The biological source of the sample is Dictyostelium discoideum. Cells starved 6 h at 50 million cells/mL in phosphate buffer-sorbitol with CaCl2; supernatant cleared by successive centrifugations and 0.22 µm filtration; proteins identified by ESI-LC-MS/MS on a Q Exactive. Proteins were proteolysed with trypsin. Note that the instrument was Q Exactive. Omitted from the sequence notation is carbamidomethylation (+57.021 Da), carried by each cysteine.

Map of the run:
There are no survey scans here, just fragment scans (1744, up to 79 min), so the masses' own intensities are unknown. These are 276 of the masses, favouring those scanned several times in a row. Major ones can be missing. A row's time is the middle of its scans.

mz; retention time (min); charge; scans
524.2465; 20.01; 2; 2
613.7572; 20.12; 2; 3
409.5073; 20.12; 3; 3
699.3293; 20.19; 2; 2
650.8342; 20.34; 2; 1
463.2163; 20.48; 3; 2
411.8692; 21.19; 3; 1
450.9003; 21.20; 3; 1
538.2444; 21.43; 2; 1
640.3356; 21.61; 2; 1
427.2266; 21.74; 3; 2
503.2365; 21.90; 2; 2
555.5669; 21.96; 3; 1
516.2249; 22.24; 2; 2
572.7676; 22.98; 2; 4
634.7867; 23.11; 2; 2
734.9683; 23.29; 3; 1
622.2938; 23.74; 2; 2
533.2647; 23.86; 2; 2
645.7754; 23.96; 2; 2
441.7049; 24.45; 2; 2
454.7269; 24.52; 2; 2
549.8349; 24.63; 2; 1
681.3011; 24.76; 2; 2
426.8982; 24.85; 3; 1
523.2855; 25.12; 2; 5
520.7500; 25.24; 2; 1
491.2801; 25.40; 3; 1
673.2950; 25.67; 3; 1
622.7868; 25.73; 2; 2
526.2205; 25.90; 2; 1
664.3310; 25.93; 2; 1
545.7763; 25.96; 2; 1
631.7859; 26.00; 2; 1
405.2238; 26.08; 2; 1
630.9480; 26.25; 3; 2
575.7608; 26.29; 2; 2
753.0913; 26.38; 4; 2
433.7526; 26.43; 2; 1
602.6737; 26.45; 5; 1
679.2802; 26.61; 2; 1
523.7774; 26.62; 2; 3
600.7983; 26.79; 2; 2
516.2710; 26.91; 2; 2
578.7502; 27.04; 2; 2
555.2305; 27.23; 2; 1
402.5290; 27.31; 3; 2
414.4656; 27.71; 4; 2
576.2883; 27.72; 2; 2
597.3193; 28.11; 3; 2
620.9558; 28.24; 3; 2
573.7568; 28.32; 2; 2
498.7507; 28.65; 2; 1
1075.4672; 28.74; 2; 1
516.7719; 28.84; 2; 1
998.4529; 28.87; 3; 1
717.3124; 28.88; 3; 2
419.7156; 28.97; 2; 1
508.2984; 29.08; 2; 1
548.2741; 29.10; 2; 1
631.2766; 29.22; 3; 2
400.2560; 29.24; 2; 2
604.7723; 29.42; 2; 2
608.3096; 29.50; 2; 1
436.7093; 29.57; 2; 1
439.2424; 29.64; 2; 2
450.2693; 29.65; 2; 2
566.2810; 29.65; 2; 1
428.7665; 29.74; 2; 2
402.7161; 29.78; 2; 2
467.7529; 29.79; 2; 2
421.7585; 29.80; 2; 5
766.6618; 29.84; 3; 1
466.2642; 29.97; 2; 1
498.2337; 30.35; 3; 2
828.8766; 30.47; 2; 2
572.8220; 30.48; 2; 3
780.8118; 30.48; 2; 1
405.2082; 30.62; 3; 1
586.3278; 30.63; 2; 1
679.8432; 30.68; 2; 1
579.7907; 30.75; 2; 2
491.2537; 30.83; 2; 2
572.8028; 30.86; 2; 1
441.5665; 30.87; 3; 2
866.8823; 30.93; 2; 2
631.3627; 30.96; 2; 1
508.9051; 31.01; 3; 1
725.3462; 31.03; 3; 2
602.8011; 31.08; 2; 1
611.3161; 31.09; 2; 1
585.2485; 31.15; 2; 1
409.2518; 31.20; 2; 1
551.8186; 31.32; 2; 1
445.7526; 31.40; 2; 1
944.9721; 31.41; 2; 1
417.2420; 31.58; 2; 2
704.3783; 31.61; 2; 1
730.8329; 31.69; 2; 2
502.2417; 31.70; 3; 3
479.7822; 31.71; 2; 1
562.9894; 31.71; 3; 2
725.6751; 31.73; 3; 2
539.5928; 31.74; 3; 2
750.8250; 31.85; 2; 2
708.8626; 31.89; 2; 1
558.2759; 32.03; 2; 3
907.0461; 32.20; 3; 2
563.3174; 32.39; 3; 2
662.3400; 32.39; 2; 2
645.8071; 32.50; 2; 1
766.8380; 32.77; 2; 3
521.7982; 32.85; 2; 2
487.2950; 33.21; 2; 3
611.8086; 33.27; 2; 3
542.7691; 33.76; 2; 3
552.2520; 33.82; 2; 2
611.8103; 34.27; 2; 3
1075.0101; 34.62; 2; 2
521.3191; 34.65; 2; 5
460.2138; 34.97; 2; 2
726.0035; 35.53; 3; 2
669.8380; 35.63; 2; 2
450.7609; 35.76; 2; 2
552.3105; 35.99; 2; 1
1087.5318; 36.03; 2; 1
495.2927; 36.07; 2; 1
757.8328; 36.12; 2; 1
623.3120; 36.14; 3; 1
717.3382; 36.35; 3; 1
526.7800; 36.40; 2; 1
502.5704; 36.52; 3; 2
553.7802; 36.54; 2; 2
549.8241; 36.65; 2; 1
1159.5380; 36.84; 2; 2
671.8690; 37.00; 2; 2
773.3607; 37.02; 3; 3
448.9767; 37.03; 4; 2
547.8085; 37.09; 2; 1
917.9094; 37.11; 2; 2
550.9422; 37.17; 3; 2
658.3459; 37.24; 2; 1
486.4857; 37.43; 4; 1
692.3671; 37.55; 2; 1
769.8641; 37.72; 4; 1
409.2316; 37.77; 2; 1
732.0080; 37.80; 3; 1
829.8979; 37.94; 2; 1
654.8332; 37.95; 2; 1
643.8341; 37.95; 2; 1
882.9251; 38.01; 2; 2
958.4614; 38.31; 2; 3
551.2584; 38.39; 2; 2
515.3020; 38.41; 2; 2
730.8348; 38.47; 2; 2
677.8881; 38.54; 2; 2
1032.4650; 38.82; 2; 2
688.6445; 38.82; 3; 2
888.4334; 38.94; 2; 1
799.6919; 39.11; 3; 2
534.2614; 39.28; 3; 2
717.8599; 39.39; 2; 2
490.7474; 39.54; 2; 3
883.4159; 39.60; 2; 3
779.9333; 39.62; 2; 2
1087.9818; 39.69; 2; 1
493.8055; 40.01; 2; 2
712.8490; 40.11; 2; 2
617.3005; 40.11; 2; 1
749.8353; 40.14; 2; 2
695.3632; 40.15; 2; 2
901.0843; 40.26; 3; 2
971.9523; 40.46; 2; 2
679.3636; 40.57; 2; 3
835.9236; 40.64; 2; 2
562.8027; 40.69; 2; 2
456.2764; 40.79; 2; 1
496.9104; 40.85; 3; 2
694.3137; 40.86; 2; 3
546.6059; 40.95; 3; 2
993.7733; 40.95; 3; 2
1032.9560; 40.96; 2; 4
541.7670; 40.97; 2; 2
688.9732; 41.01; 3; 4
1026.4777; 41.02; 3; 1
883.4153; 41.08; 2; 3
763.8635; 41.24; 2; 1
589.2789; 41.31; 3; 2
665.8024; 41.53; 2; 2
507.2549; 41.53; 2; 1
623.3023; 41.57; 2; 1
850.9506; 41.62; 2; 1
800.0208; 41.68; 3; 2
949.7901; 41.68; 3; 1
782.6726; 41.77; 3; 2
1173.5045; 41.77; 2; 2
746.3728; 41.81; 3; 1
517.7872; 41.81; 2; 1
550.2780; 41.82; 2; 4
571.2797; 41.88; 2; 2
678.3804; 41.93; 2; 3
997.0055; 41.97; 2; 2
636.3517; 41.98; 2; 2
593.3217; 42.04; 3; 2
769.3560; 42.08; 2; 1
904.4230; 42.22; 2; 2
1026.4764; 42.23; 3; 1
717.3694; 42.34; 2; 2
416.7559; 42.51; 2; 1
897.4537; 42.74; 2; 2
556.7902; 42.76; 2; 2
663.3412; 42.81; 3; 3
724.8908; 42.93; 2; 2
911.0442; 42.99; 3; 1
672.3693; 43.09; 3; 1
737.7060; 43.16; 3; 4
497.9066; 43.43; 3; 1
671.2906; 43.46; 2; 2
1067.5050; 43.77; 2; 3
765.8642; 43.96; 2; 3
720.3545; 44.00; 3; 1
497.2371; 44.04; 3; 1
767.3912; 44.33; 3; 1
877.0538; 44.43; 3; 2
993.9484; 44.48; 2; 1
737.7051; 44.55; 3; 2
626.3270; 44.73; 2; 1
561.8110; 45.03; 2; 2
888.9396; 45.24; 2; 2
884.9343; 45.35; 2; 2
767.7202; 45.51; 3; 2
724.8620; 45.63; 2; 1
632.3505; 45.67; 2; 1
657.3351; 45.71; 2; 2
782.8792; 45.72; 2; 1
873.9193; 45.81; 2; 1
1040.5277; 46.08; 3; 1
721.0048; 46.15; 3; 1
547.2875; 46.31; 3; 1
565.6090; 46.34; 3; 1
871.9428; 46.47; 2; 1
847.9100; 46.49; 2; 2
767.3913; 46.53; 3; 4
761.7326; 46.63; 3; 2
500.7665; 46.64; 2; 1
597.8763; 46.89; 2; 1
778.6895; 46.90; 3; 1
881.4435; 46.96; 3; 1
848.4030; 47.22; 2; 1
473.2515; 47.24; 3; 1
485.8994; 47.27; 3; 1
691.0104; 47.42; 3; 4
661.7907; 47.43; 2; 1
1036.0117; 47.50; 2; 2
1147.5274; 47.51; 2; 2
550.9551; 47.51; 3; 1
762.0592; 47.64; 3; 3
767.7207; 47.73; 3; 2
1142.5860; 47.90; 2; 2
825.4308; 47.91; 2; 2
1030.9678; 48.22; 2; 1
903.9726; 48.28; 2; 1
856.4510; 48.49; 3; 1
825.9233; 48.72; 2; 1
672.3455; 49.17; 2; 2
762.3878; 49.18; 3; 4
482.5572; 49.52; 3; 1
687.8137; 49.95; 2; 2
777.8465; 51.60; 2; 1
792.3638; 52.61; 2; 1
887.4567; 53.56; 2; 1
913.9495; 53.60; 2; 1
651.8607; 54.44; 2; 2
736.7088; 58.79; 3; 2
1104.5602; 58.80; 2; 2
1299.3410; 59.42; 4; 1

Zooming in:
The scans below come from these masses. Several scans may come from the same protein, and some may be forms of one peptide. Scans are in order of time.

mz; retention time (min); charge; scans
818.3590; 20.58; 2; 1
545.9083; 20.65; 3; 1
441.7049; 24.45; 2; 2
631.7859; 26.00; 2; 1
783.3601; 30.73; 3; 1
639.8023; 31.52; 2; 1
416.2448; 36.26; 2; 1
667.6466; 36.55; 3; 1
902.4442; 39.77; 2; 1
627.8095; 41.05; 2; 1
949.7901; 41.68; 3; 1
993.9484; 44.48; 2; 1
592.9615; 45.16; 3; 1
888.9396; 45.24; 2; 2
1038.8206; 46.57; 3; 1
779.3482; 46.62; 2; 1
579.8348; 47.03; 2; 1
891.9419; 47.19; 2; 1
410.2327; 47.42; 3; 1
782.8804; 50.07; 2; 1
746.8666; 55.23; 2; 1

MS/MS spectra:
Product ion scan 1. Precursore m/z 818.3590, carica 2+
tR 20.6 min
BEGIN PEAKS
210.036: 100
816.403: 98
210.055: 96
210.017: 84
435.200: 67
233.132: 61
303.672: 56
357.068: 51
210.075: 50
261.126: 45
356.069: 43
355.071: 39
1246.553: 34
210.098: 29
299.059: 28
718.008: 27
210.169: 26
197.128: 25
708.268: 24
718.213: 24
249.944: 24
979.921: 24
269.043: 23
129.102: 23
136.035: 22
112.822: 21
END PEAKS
Ions assigned: {"435.200": "y3 +CQK", "816.403": "y7", "1246.553": "y11", "261.126": "b2 +M[Oxidation]L", "129.102": "y1-H2O", "197.128": "b2-CH4SO", "233.132": "a2"}
Candidate sequences:
1) M[Oxidation]LENDNSPGQVCQK [probable]
From: Saposin A (sapA, Q54Q68)

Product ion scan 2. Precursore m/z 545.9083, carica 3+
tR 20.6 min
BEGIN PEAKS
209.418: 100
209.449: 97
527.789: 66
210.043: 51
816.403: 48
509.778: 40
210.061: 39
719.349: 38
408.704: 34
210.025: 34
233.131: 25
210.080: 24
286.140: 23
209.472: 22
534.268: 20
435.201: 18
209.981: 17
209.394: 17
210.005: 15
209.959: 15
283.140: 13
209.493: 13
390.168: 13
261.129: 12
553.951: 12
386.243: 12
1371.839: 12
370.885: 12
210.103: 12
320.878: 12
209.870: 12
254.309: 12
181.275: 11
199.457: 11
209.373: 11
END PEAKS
Same neutral mass as scan 1, at another charge and at about the same time. Recurring here: scan 1's b2, y3 and y7.
Ions assigned: {"435.201": "y3 +CQK", "534.268": "y4 +V", "719.349": "y6 +GQ", "816.403": "y7 +P", "408.704": "y7 2+", "261.129": "b2 +M[Oxidation]L", "390.168": "b3 +E", "233.131": "a2", "283.140": "internal PGQ"}
Candidate sequences:
1) M[Oxidation]LENDNSPGQVCQK [probable]
From: Saposin A (sapA, Q54Q68)

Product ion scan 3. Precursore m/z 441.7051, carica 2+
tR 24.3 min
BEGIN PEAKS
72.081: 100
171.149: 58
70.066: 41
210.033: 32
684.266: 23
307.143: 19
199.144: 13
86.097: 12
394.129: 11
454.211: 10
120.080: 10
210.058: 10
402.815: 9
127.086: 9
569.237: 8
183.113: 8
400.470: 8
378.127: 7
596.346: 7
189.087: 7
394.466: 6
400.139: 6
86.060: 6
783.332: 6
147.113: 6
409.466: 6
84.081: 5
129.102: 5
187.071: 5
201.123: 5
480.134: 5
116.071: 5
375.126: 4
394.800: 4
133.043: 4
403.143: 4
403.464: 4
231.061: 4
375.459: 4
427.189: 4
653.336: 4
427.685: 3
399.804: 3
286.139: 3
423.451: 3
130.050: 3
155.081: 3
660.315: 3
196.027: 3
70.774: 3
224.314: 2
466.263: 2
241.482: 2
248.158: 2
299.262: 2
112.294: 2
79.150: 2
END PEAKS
Ions assigned: {"147.113": "y1 +K", "307.143": "y2 +C", "454.211": "y3 +F", "569.237": "y4 +D", "684.266": "y5 +D", "783.332": "y6 +V", "199.144": "b2 +VV", "129.102": "y1-H2O", "171.149": "a2", "231.061": "internal DD", "378.127": "internal DDF", "72.081": "imm V", "84.081": "imm K-NH3", "120.080": "imm F", "133.043": "imm C(cam)"}
Candidate sequences:
1) VVDDFCK [confident]
From: Saposin A (sapA, Q54Q68)

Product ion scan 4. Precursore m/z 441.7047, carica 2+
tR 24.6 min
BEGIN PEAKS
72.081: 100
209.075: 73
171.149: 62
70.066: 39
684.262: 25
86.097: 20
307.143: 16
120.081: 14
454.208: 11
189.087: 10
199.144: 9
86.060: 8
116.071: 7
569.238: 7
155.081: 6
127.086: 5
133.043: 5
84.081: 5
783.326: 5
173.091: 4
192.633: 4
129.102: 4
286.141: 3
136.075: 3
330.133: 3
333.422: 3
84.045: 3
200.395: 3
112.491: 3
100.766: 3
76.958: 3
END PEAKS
The same precursor as scan 3 and at about the same time. Recurring here: that scan's b2, y2, y3, y4, y5 and y6.
Ions assigned: {"307.143": "y2 +CK", "454.208": "y3 +F", "569.238": "y4 +D", "684.262": "y5 +D", "783.326": "y6 +V", "199.144": "b2 +VV", "129.102": "y1-H2O", "171.149": "a2", "72.081": "imm V", "84.081": "imm K-NH3", "120.081": "imm F", "133.043": "imm C(cam)"}
Candidate sequences:
1) VVDDFCK [confident]
From: Saposin A (sapA, Q54Q68)

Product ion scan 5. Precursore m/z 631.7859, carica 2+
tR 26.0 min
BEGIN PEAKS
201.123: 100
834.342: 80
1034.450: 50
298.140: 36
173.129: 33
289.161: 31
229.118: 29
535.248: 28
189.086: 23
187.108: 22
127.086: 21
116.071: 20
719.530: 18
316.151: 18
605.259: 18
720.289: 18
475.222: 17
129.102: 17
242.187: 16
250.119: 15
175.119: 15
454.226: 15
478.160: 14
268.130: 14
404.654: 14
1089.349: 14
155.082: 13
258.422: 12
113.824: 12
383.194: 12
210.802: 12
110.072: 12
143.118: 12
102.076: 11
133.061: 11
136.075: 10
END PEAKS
Ions assigned: {"175.119": "y1 +R", "289.161": "y2 +N", "605.259": "y5 +NSD", "720.289": "y6 +D", "834.342": "y7 +N", "1034.450": "y9 +SI", "229.118": "b2 +DI", "316.151": "b3 +S", "298.140": "b3-H2O", "201.123": "a2"}
Candidate sequences:
1) DISINDNSDNR [confident]
From: Serine protease K12H4.7 (DDB_G0290409, Q54G47)

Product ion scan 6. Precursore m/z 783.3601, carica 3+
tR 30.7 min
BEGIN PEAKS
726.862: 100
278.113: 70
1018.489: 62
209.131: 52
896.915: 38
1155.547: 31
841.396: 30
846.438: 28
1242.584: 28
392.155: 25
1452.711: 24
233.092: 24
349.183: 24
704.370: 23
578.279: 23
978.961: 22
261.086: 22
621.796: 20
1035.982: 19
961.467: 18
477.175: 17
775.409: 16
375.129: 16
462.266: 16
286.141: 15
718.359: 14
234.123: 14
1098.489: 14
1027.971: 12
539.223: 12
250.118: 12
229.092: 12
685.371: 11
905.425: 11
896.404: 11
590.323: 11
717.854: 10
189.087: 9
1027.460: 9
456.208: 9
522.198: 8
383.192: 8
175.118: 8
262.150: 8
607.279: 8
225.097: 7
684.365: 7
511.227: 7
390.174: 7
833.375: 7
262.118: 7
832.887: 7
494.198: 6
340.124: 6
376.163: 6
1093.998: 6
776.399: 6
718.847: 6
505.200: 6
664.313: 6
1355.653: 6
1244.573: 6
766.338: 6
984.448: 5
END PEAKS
Ions assigned: {"175.118": "y1 +R", "262.150": "y2 +S", "349.183": "y3 +S", "462.266": "y4 +I", "590.323": "y5 +Q", "704.370": "y6 +N", "775.409": "y7 +A", "846.438": "y8 +A", "961.467": "y9 +D", "1018.489": "y10 +G", "1155.547": "y11 +H", "578.279": "y11 2+", "1242.584": "y12 +S", "621.796": "y12 2+", "1355.653": "y13 +L", "1452.711": "y14 +P", "726.862": "y14 2+", "841.396": "y16 2+ +ND", "905.425": "y17 2+ +Q", "978.961": "y18 2+ +F", "1035.982": "y19 2+ +N", "278.113": "b2 +YN", "392.155": "b3 +N", "539.223": "b4 +F", "717.854": "y14-H2O 2+", "832.887": "y16-NH3 2+", "896.915": "y17-NH3 2+", "1027.460": "y19-NH3 2+", "261.086": "b2-NH3", "375.129": "b3-NH3", "522.198": "b4-NH3", "250.118": "a2", "511.227": "a4", "225.097": "internal SH", "229.092": "internal NN", "234.123": "internal NF-CO", "262.118": "internal NF", "376.163": "internal NNF", "390.174": "internal NFQ", "505.200": "internal FQND", "607.279": "internal PLSHGD", "718.359": "y14-H2O 2+ isotope"}
Candidate sequences:
1) YNNFQNDPLSHGDAANQISSR [confident]
From: Phospholipase B-like protein B (plbB, Q55BJ6)

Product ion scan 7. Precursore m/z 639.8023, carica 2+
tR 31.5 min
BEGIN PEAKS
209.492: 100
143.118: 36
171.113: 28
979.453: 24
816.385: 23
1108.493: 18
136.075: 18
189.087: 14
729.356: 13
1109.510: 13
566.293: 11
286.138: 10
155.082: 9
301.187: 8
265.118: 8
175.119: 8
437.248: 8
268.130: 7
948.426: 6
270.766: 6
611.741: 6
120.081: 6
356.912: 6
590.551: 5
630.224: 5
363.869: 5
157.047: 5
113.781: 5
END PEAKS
Ions assigned: {"175.119": "y1 +R", "437.248": "y3 +YV", "566.293": "y4 +E", "729.356": "y5 +Y", "816.385": "y6 +S", "979.453": "y7 +Y", "1108.493": "y8 +E", "171.113": "b2 +AV", "143.118": "a2", "136.075": "imm Y"}
Candidate sequences:
1) AVEYSYEYVR [confident]
From: Protein dcd1A (dcd1A, Q55BZ5)

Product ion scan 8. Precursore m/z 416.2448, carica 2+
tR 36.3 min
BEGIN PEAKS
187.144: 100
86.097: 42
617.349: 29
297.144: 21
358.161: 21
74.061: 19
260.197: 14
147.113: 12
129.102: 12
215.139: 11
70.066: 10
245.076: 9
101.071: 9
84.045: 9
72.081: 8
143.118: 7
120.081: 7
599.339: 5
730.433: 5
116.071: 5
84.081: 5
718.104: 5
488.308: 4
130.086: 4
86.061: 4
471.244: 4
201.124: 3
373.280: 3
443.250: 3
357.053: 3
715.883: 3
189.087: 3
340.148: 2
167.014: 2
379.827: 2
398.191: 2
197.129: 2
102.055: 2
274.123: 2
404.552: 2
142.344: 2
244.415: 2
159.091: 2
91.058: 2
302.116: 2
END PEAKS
Ions assigned: {"147.113": "y1 +K", "260.197": "y2 +I", "373.280": "y3 +I", "488.308": "y4 +D", "617.349": "y5 +E", "730.433": "y6 +L", "215.139": "b2 +TL", "129.102": "y1-H2O", "130.086": "y1-NH3", "599.339": "y5-H2O", "197.129": "b2-H2O", "74.061": "a1", "187.144": "a2", "245.076": "internal ED", "340.148": "internal LED-H2O", "358.161": "internal LED", "471.244": "internal LEDI", "84.045": "imm E-H2O", "84.081": "imm K-NH3", "86.097": "imm L/I", "102.055": "imm E"}
Candidate sequences:
1) TLEDIIK [confident]
From: Saposin A (sapA, Q54Q68)

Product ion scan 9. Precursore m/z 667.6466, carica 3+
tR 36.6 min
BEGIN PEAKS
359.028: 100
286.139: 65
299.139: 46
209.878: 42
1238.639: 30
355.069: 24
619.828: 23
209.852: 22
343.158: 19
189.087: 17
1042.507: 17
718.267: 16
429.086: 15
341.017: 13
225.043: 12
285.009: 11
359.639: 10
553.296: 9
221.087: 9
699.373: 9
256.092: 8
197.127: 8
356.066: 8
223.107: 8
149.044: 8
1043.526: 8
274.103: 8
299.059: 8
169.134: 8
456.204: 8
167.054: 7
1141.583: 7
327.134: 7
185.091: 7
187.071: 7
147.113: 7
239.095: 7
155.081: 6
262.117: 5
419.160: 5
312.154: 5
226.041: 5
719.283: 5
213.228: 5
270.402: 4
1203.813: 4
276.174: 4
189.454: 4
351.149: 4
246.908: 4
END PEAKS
Ions assigned: {"147.113": "y1 +K", "699.373": "y6", "1042.507": "y9 +DDL", "1141.583": "y10 +V", "1238.639": "y11 +P", "619.828": "y11 2+", "327.134": "b2 +YY", "299.139": "a2", "256.092": "internal GES-H2O", "274.103": "internal GES", "312.154": "internal PVD"}
Candidate sequences:
1) YYGESYPVDDLSTHNLK [probable]
From: Serine protease K12H4.7 (DDB_G0290409, Q54G47)

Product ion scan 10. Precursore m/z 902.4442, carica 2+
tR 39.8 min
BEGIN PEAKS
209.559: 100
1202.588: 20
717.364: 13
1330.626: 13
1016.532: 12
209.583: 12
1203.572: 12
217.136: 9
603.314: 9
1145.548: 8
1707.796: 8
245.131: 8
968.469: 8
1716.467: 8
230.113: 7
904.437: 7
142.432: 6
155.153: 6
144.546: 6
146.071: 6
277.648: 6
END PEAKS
Ions assigned: {"603.314": "y5", "717.364": "y6 +N", "1016.532": "y8 +LW", "1145.548": "y9 +E", "1202.588": "y10 +G", "1330.626": "y11 +Q", "245.131": "b2 +ML", "217.136": "a2"}
Candidate sequences:
1) MLTQQGELWNSNINR [confident]
From: Neutral ceramidase A (dcd2A, Q54BK2)

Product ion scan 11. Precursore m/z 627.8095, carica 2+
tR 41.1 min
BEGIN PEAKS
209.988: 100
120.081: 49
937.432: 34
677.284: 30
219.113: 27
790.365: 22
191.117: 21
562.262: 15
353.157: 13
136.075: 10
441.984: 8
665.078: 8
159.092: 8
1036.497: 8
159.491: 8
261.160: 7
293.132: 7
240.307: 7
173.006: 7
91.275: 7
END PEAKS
Ions assigned: {"562.262": "y5", "677.284": "y6 +D", "790.365": "y7 +I", "937.432": "y8 +F", "1036.497": "y9 +V", "219.113": "b2 +AF", "191.117": "a2", "261.160": "internal FI", "120.081": "imm F"}
Candidate sequences:
1) AFVFIDSEGNR [confident]
From: Neutral ceramidase A (dcd2A, Q54BK2)

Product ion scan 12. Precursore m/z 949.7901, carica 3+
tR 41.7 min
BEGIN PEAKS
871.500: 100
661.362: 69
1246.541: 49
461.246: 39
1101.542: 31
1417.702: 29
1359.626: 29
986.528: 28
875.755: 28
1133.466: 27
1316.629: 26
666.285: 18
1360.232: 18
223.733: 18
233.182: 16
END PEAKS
Ions assigned: {"461.246": "y4", "661.362": "y6 +SL", "871.500": "y8 +PI", "986.528": "y9 +D", "1101.542": "y10 +D", "1316.629": "y12 +TN", "1417.702": "y13 +T", "1133.466": "b11", "1246.541": "b12 +L", "1359.626": "b13 +I"}
Candidate sequences:
1) AVTYEAGHCGSLIATTNDDPISLTNAR [probable]
From: Serine protease K12H4.7 (DDB_G0290409, Q54G47)

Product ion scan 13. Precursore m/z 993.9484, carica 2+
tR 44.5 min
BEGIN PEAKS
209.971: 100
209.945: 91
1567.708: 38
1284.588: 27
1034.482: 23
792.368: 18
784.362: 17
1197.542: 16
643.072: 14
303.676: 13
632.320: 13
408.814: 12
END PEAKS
Ions assigned: {"632.320": "y6", "792.368": "y7 +C", "1034.482": "y9 +EL", "1197.542": "y10 +Y", "1284.588": "y11 +S", "1567.708": "y13 +PW", "784.362": "y13 2+"}
Candidate sequences:
1) SSASSPWSYELCSPVSSR [probable]
From: Uncharacterized protein (DDB_G0289015, Q54I47)

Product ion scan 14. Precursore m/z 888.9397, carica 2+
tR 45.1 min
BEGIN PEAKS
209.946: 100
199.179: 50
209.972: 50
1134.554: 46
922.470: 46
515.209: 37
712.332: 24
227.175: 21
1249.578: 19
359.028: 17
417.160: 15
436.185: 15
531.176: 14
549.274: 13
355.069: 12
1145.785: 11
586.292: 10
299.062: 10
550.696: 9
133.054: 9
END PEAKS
Ions assigned: {"436.185": "y3 +CEK", "549.274": "y4 +I", "712.332": "y5 +Y", "922.470": "y7 +PI", "1134.554": "y9 +PD", "1249.578": "y10 +D", "227.175": "b2 +LI", "199.179": "a2", "417.160": "internal SDVD"}
Candidate sequences:
1) LISDVDPDPIYICEK [confident]
From: Countin-1 (ctnA, Q86IV5)

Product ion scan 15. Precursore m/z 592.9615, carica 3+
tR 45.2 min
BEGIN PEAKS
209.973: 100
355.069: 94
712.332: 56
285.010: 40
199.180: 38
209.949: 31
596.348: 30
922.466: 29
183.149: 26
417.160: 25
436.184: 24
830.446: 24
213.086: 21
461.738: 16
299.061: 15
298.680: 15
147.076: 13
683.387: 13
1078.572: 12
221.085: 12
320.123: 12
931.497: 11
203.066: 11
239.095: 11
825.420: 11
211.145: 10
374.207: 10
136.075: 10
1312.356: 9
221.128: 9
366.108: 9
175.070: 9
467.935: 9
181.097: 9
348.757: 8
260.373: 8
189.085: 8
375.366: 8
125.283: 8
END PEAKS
The same neutral mass as scan 14, in a different charge state and at about the same time. Shared peaks include scan 14's y3, y5 and y7.
Ions assigned: {"436.184": "y3 +CEK", "712.332": "y5 +YI", "825.420": "y6 +I", "922.466": "y7 +P", "461.738": "y7 2+", "199.180": "a2", "374.207": "internal PIY", "417.160": "internal SDVD", "136.075": "imm Y"}
Candidate sequences:
1) LISDVDPDPIYICEK [probable]
From: Countin-1 (ctnA, Q86IV5)

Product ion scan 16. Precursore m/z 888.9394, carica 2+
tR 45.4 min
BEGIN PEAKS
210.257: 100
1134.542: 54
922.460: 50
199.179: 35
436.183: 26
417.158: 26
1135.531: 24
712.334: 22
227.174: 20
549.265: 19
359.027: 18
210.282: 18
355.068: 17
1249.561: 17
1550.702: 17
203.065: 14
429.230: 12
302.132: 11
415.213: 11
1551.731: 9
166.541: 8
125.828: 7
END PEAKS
Same precursor as scan 14 and at about the same time. Shared peaks include scan 14's b2, y3, y4, y5, y7, y9 and y10.
Ions assigned: {"436.183": "y3 +CEK", "549.265": "y4 +I", "712.334": "y5 +Y", "922.460": "y7 +PI", "1134.542": "y9 +PD", "1249.561": "y10 +D", "1550.702": "y13 +SDV", "227.174": "b2 +LI", "429.230": "b4 +SD", "199.179": "a2", "203.065": "internal SD", "302.132": "internal SDV", "415.213": "internal ISDV", "417.158": "internal SDVD"}
Candidate sequences:
1) LISDVDPDPIYICEK [confident]
From: Countin-1 (ctnA, Q86IV5)

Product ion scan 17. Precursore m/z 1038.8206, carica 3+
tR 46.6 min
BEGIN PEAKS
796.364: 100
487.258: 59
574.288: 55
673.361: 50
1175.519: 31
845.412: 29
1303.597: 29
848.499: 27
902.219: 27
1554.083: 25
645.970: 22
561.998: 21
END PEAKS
Ions assigned: {"487.258": "y4", "574.288": "y5 +S", "673.361": "y6 +V", "845.412": "y8 +GD", "1175.519": "y11 +SNE", "1303.597": "y12 +Q", "796.364": "b8"}
Candidate sequences:
1) HAN[Deamidated]GQSSLPGTGPFIAAFGQSNEGDVSPNTR [possible]
From: Neutral ceramidase A (dcd2A, Q54BK2), if the peptide is right

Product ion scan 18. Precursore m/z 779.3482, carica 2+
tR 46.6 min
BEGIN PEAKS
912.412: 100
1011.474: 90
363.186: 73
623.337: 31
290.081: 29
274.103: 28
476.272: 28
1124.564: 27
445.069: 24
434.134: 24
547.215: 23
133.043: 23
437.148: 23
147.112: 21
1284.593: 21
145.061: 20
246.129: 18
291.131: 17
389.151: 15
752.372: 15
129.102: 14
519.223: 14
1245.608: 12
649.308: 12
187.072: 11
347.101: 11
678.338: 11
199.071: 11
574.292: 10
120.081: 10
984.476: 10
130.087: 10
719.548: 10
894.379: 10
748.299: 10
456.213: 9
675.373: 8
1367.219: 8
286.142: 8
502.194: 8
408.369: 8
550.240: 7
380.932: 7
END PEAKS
Ions assigned: {"147.112": "y1 +K", "363.186": "y3 +SE", "476.272": "y4 +I", "623.337": "y5 +F", "752.372": "y6 +E", "912.412": "y7 +C", "1011.474": "y8 +V", "1124.564": "y9 +L", "1284.593": "y10 +C", "145.061": "b2 +SG", "274.103": "b3 +E", "434.134": "b4 +C", "547.215": "b5 +L", "129.102": "y1-H2O", "130.087": "y1-NH3", "519.223": "a5", "187.072": "internal GE", "290.081": "internal EC", "347.101": "internal GEC", "389.151": "internal VCE", "437.148": "internal CEF", "120.081": "imm F", "133.043": "imm C(cam)"}
Candidate sequences:
1) SGECLVCEFISEK [confident]
From: Saposin A (sapA, Q54Q68)

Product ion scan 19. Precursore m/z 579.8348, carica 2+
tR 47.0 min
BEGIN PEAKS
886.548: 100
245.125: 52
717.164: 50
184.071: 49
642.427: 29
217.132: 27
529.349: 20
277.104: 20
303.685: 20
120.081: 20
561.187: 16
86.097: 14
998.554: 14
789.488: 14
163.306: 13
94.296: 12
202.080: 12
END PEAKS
Ions assigned: {"529.349": "y5", "642.427": "y6 +I", "789.488": "y7 +F", "886.548": "y8 +P", "202.080": "b3 +GSG", "184.071": "b3-H2O", "217.132": "internal PF-CO", "245.125": "internal PF", "86.097": "imm L/I", "120.081": "imm F"}
Candidate sequences:
1) GSGAPFIAGLIR [probable]
From: Uncharacterized protein (DDB_G0289015, Q54I47)

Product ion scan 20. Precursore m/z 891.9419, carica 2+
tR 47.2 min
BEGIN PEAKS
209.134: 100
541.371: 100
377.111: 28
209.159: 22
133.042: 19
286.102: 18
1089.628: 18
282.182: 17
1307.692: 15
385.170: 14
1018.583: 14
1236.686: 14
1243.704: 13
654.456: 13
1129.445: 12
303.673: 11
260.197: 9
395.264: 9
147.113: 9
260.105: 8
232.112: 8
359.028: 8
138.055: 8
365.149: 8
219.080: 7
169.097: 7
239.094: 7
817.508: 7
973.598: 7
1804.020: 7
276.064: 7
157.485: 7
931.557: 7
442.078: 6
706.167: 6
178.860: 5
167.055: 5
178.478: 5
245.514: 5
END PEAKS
Ions assigned: {"147.113": "y1 +K", "260.197": "y2 +I", "541.371": "y5 +PAI", "654.456": "y6 +I", "817.508": "y7 +Y", "931.557": "y8 +N", "1018.583": "y9 +S", "1089.628": "y10 +A", "1236.686": "y11 +M[Oxidation]", "1307.692": "y12 +A", "377.111": "b3 +TDC", "1129.445": "b10", "1243.704": "y12-CH4SO", "169.097": "internal PA", "219.080": "internal AM[Oxidation]", "232.112": "internal CV-CO", "260.105": "internal CV", "276.064": "internal DC", "282.182": "internal IPA", "395.264": "internal IPAI", "133.042": "imm C(cam)"}
Candidate sequences:
1) TDCVAM[Oxidation]ASNYIPAIIK [confident]
From: Saposin A (sapA, Q54Q68)

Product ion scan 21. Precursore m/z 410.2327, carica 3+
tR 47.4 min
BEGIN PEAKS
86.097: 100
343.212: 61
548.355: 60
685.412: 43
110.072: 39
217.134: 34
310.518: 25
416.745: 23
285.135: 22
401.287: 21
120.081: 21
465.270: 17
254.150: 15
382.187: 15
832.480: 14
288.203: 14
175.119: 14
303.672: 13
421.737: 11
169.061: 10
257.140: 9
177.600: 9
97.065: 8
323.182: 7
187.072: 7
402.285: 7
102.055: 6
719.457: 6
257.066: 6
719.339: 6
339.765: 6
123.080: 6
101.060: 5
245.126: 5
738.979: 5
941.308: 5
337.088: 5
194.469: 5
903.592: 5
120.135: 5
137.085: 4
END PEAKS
Ions assigned: {"175.119": "y1 +R", "288.203": "y2 +L", "401.287": "y3 +L", "548.355": "y4 +F", "685.412": "y5 +H", "343.212": "y5 2+", "832.480": "y6 +F", "416.745": "y6 2+", "465.270": "y7 2+ +P", "310.518": "y7 3+", "187.072": "b2 +EG", "169.061": "b2-H2O", "102.055": "a1", "217.134": "internal PF-CO", "245.126": "internal PF", "257.140": "internal FH-CO", "285.135": "internal FH", "382.187": "internal PFH", "86.097": "imm L/I", "110.072": "imm H", "120.081": "imm F"}
Candidate sequences:
1) EGIPFHFLLR [confident]
From: Protein dcd1A (dcd1A, Q55BZ5)

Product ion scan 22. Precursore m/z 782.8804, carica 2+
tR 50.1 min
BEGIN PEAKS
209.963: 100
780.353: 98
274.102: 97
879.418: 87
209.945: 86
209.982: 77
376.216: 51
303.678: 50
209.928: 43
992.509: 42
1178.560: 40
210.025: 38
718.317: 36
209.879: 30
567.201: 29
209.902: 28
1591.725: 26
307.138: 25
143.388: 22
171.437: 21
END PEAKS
Ions assigned: no ion series assigned
Candidate sequences: unidentified

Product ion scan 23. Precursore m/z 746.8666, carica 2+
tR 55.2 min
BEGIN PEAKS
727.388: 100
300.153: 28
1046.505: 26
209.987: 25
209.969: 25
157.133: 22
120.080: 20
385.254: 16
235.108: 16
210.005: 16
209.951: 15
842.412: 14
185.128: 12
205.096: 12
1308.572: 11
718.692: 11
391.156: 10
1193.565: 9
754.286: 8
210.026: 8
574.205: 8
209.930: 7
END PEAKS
Ions assigned: {"385.254": "y3 +PLR", "727.388": "y6 +PMN", "842.412": "y7 +D", "1046.505": "y9 +GF", "1193.565": "y10 +F", "185.128": "b2 +AL", "300.153": "b3 +D", "157.133": "a2", "205.096": "internal FG", "120.080": "imm F"}
Candidate sequences:
1) ALDFGFDPMNPLR [confident]
From: Protein dcd1A (dcd1A, Q55BZ5)

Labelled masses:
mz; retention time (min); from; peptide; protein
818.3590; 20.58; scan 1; M[Oxidation]LENDNSPGQVCQK; sapA
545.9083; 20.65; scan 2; M[Oxidation]LENDNSPGQVCQK; sapA
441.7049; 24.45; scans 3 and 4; VVDDFCK; sapA
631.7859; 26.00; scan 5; DISINDNSDNR; Serine protease K12H4.7 (Q54G47)
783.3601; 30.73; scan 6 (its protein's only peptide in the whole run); YNNFQNDPLSHGDAANQISSR; plbB (rests on one peptide)
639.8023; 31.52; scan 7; AVEYSYEYVR; dcd1A
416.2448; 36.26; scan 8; TLEDIIK; sapA
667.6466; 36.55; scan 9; YYGESYPVDDLSTHNLK; Serine protease K12H4.7 (Q54G47)
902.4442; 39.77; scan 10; MLTQQGELWNSNINR; dcd2A
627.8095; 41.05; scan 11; AFVFIDSEGNR; dcd2A
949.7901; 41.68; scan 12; AVTYEAGHCGSLIATTNDDPISLTNAR; Serine protease K12H4.7 (Q54G47)
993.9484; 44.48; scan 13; SSASSPWSYELCSPVSSR; Uncharacterized protein (Q54I47)
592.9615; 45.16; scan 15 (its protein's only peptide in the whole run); LISDVDPDPIYICEK; ctnA (rests on one peptide)
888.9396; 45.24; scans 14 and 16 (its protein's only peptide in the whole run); LISDVDPDPIYICEK; ctnA (rests on one peptide)
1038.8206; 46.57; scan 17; HAN[Deamidated]GQSSLPGTGPFIAAFGQSNEGDVSPNTR (uncertain); dcd2A, if the peptide is right
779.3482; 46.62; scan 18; SGECLVCEFISEK; sapA
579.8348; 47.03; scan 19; GSGAPFIAGLIR; Uncharacterized protein (Q54I47)
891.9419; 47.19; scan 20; TDCVAM[Oxidation]ASNYIPAIIK; sapA
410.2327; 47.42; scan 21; EGIPFHFLLR; dcd1A
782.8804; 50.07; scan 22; unknown; -
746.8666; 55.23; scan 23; ALDFGFDPMNPLR; dcd1A

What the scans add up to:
- Scans 1, 2, 3, 4, 8, 18 and 20: 5 peptides of Saposin A (sapA, Q54Q68). These scans cover residues 132-144, 247-260 and 268-297 of its 522 residues.
- Scans 5, 9 and 12: 3 peptides of Serine protease K12H4.7 (DDB_G0290409, Q54G47). These scans cover residues 122-138, 328-338 and 430-456 of its 469 residues.
- Scans 7, 21 and 23: 3 peptides of Protein dcd1A (dcd1A, Q55BZ5). These scans cover residues 196-208, 267-276 and 315-324 of its 441 residues.
- Scans 10 and 11: 2 peptides of Neutral ceramidase A (dcd2A, Q54BK2). These scans cover residues 79-89 and 181-195 of its 714 residues. Scan 17 may belong here too.
- Scans 13 and 19: 2 peptides of Uncharacterized protein (DDB_G0289015, Q54I47). These scans cover residues 190-201 and 225-242 of its 341 residues.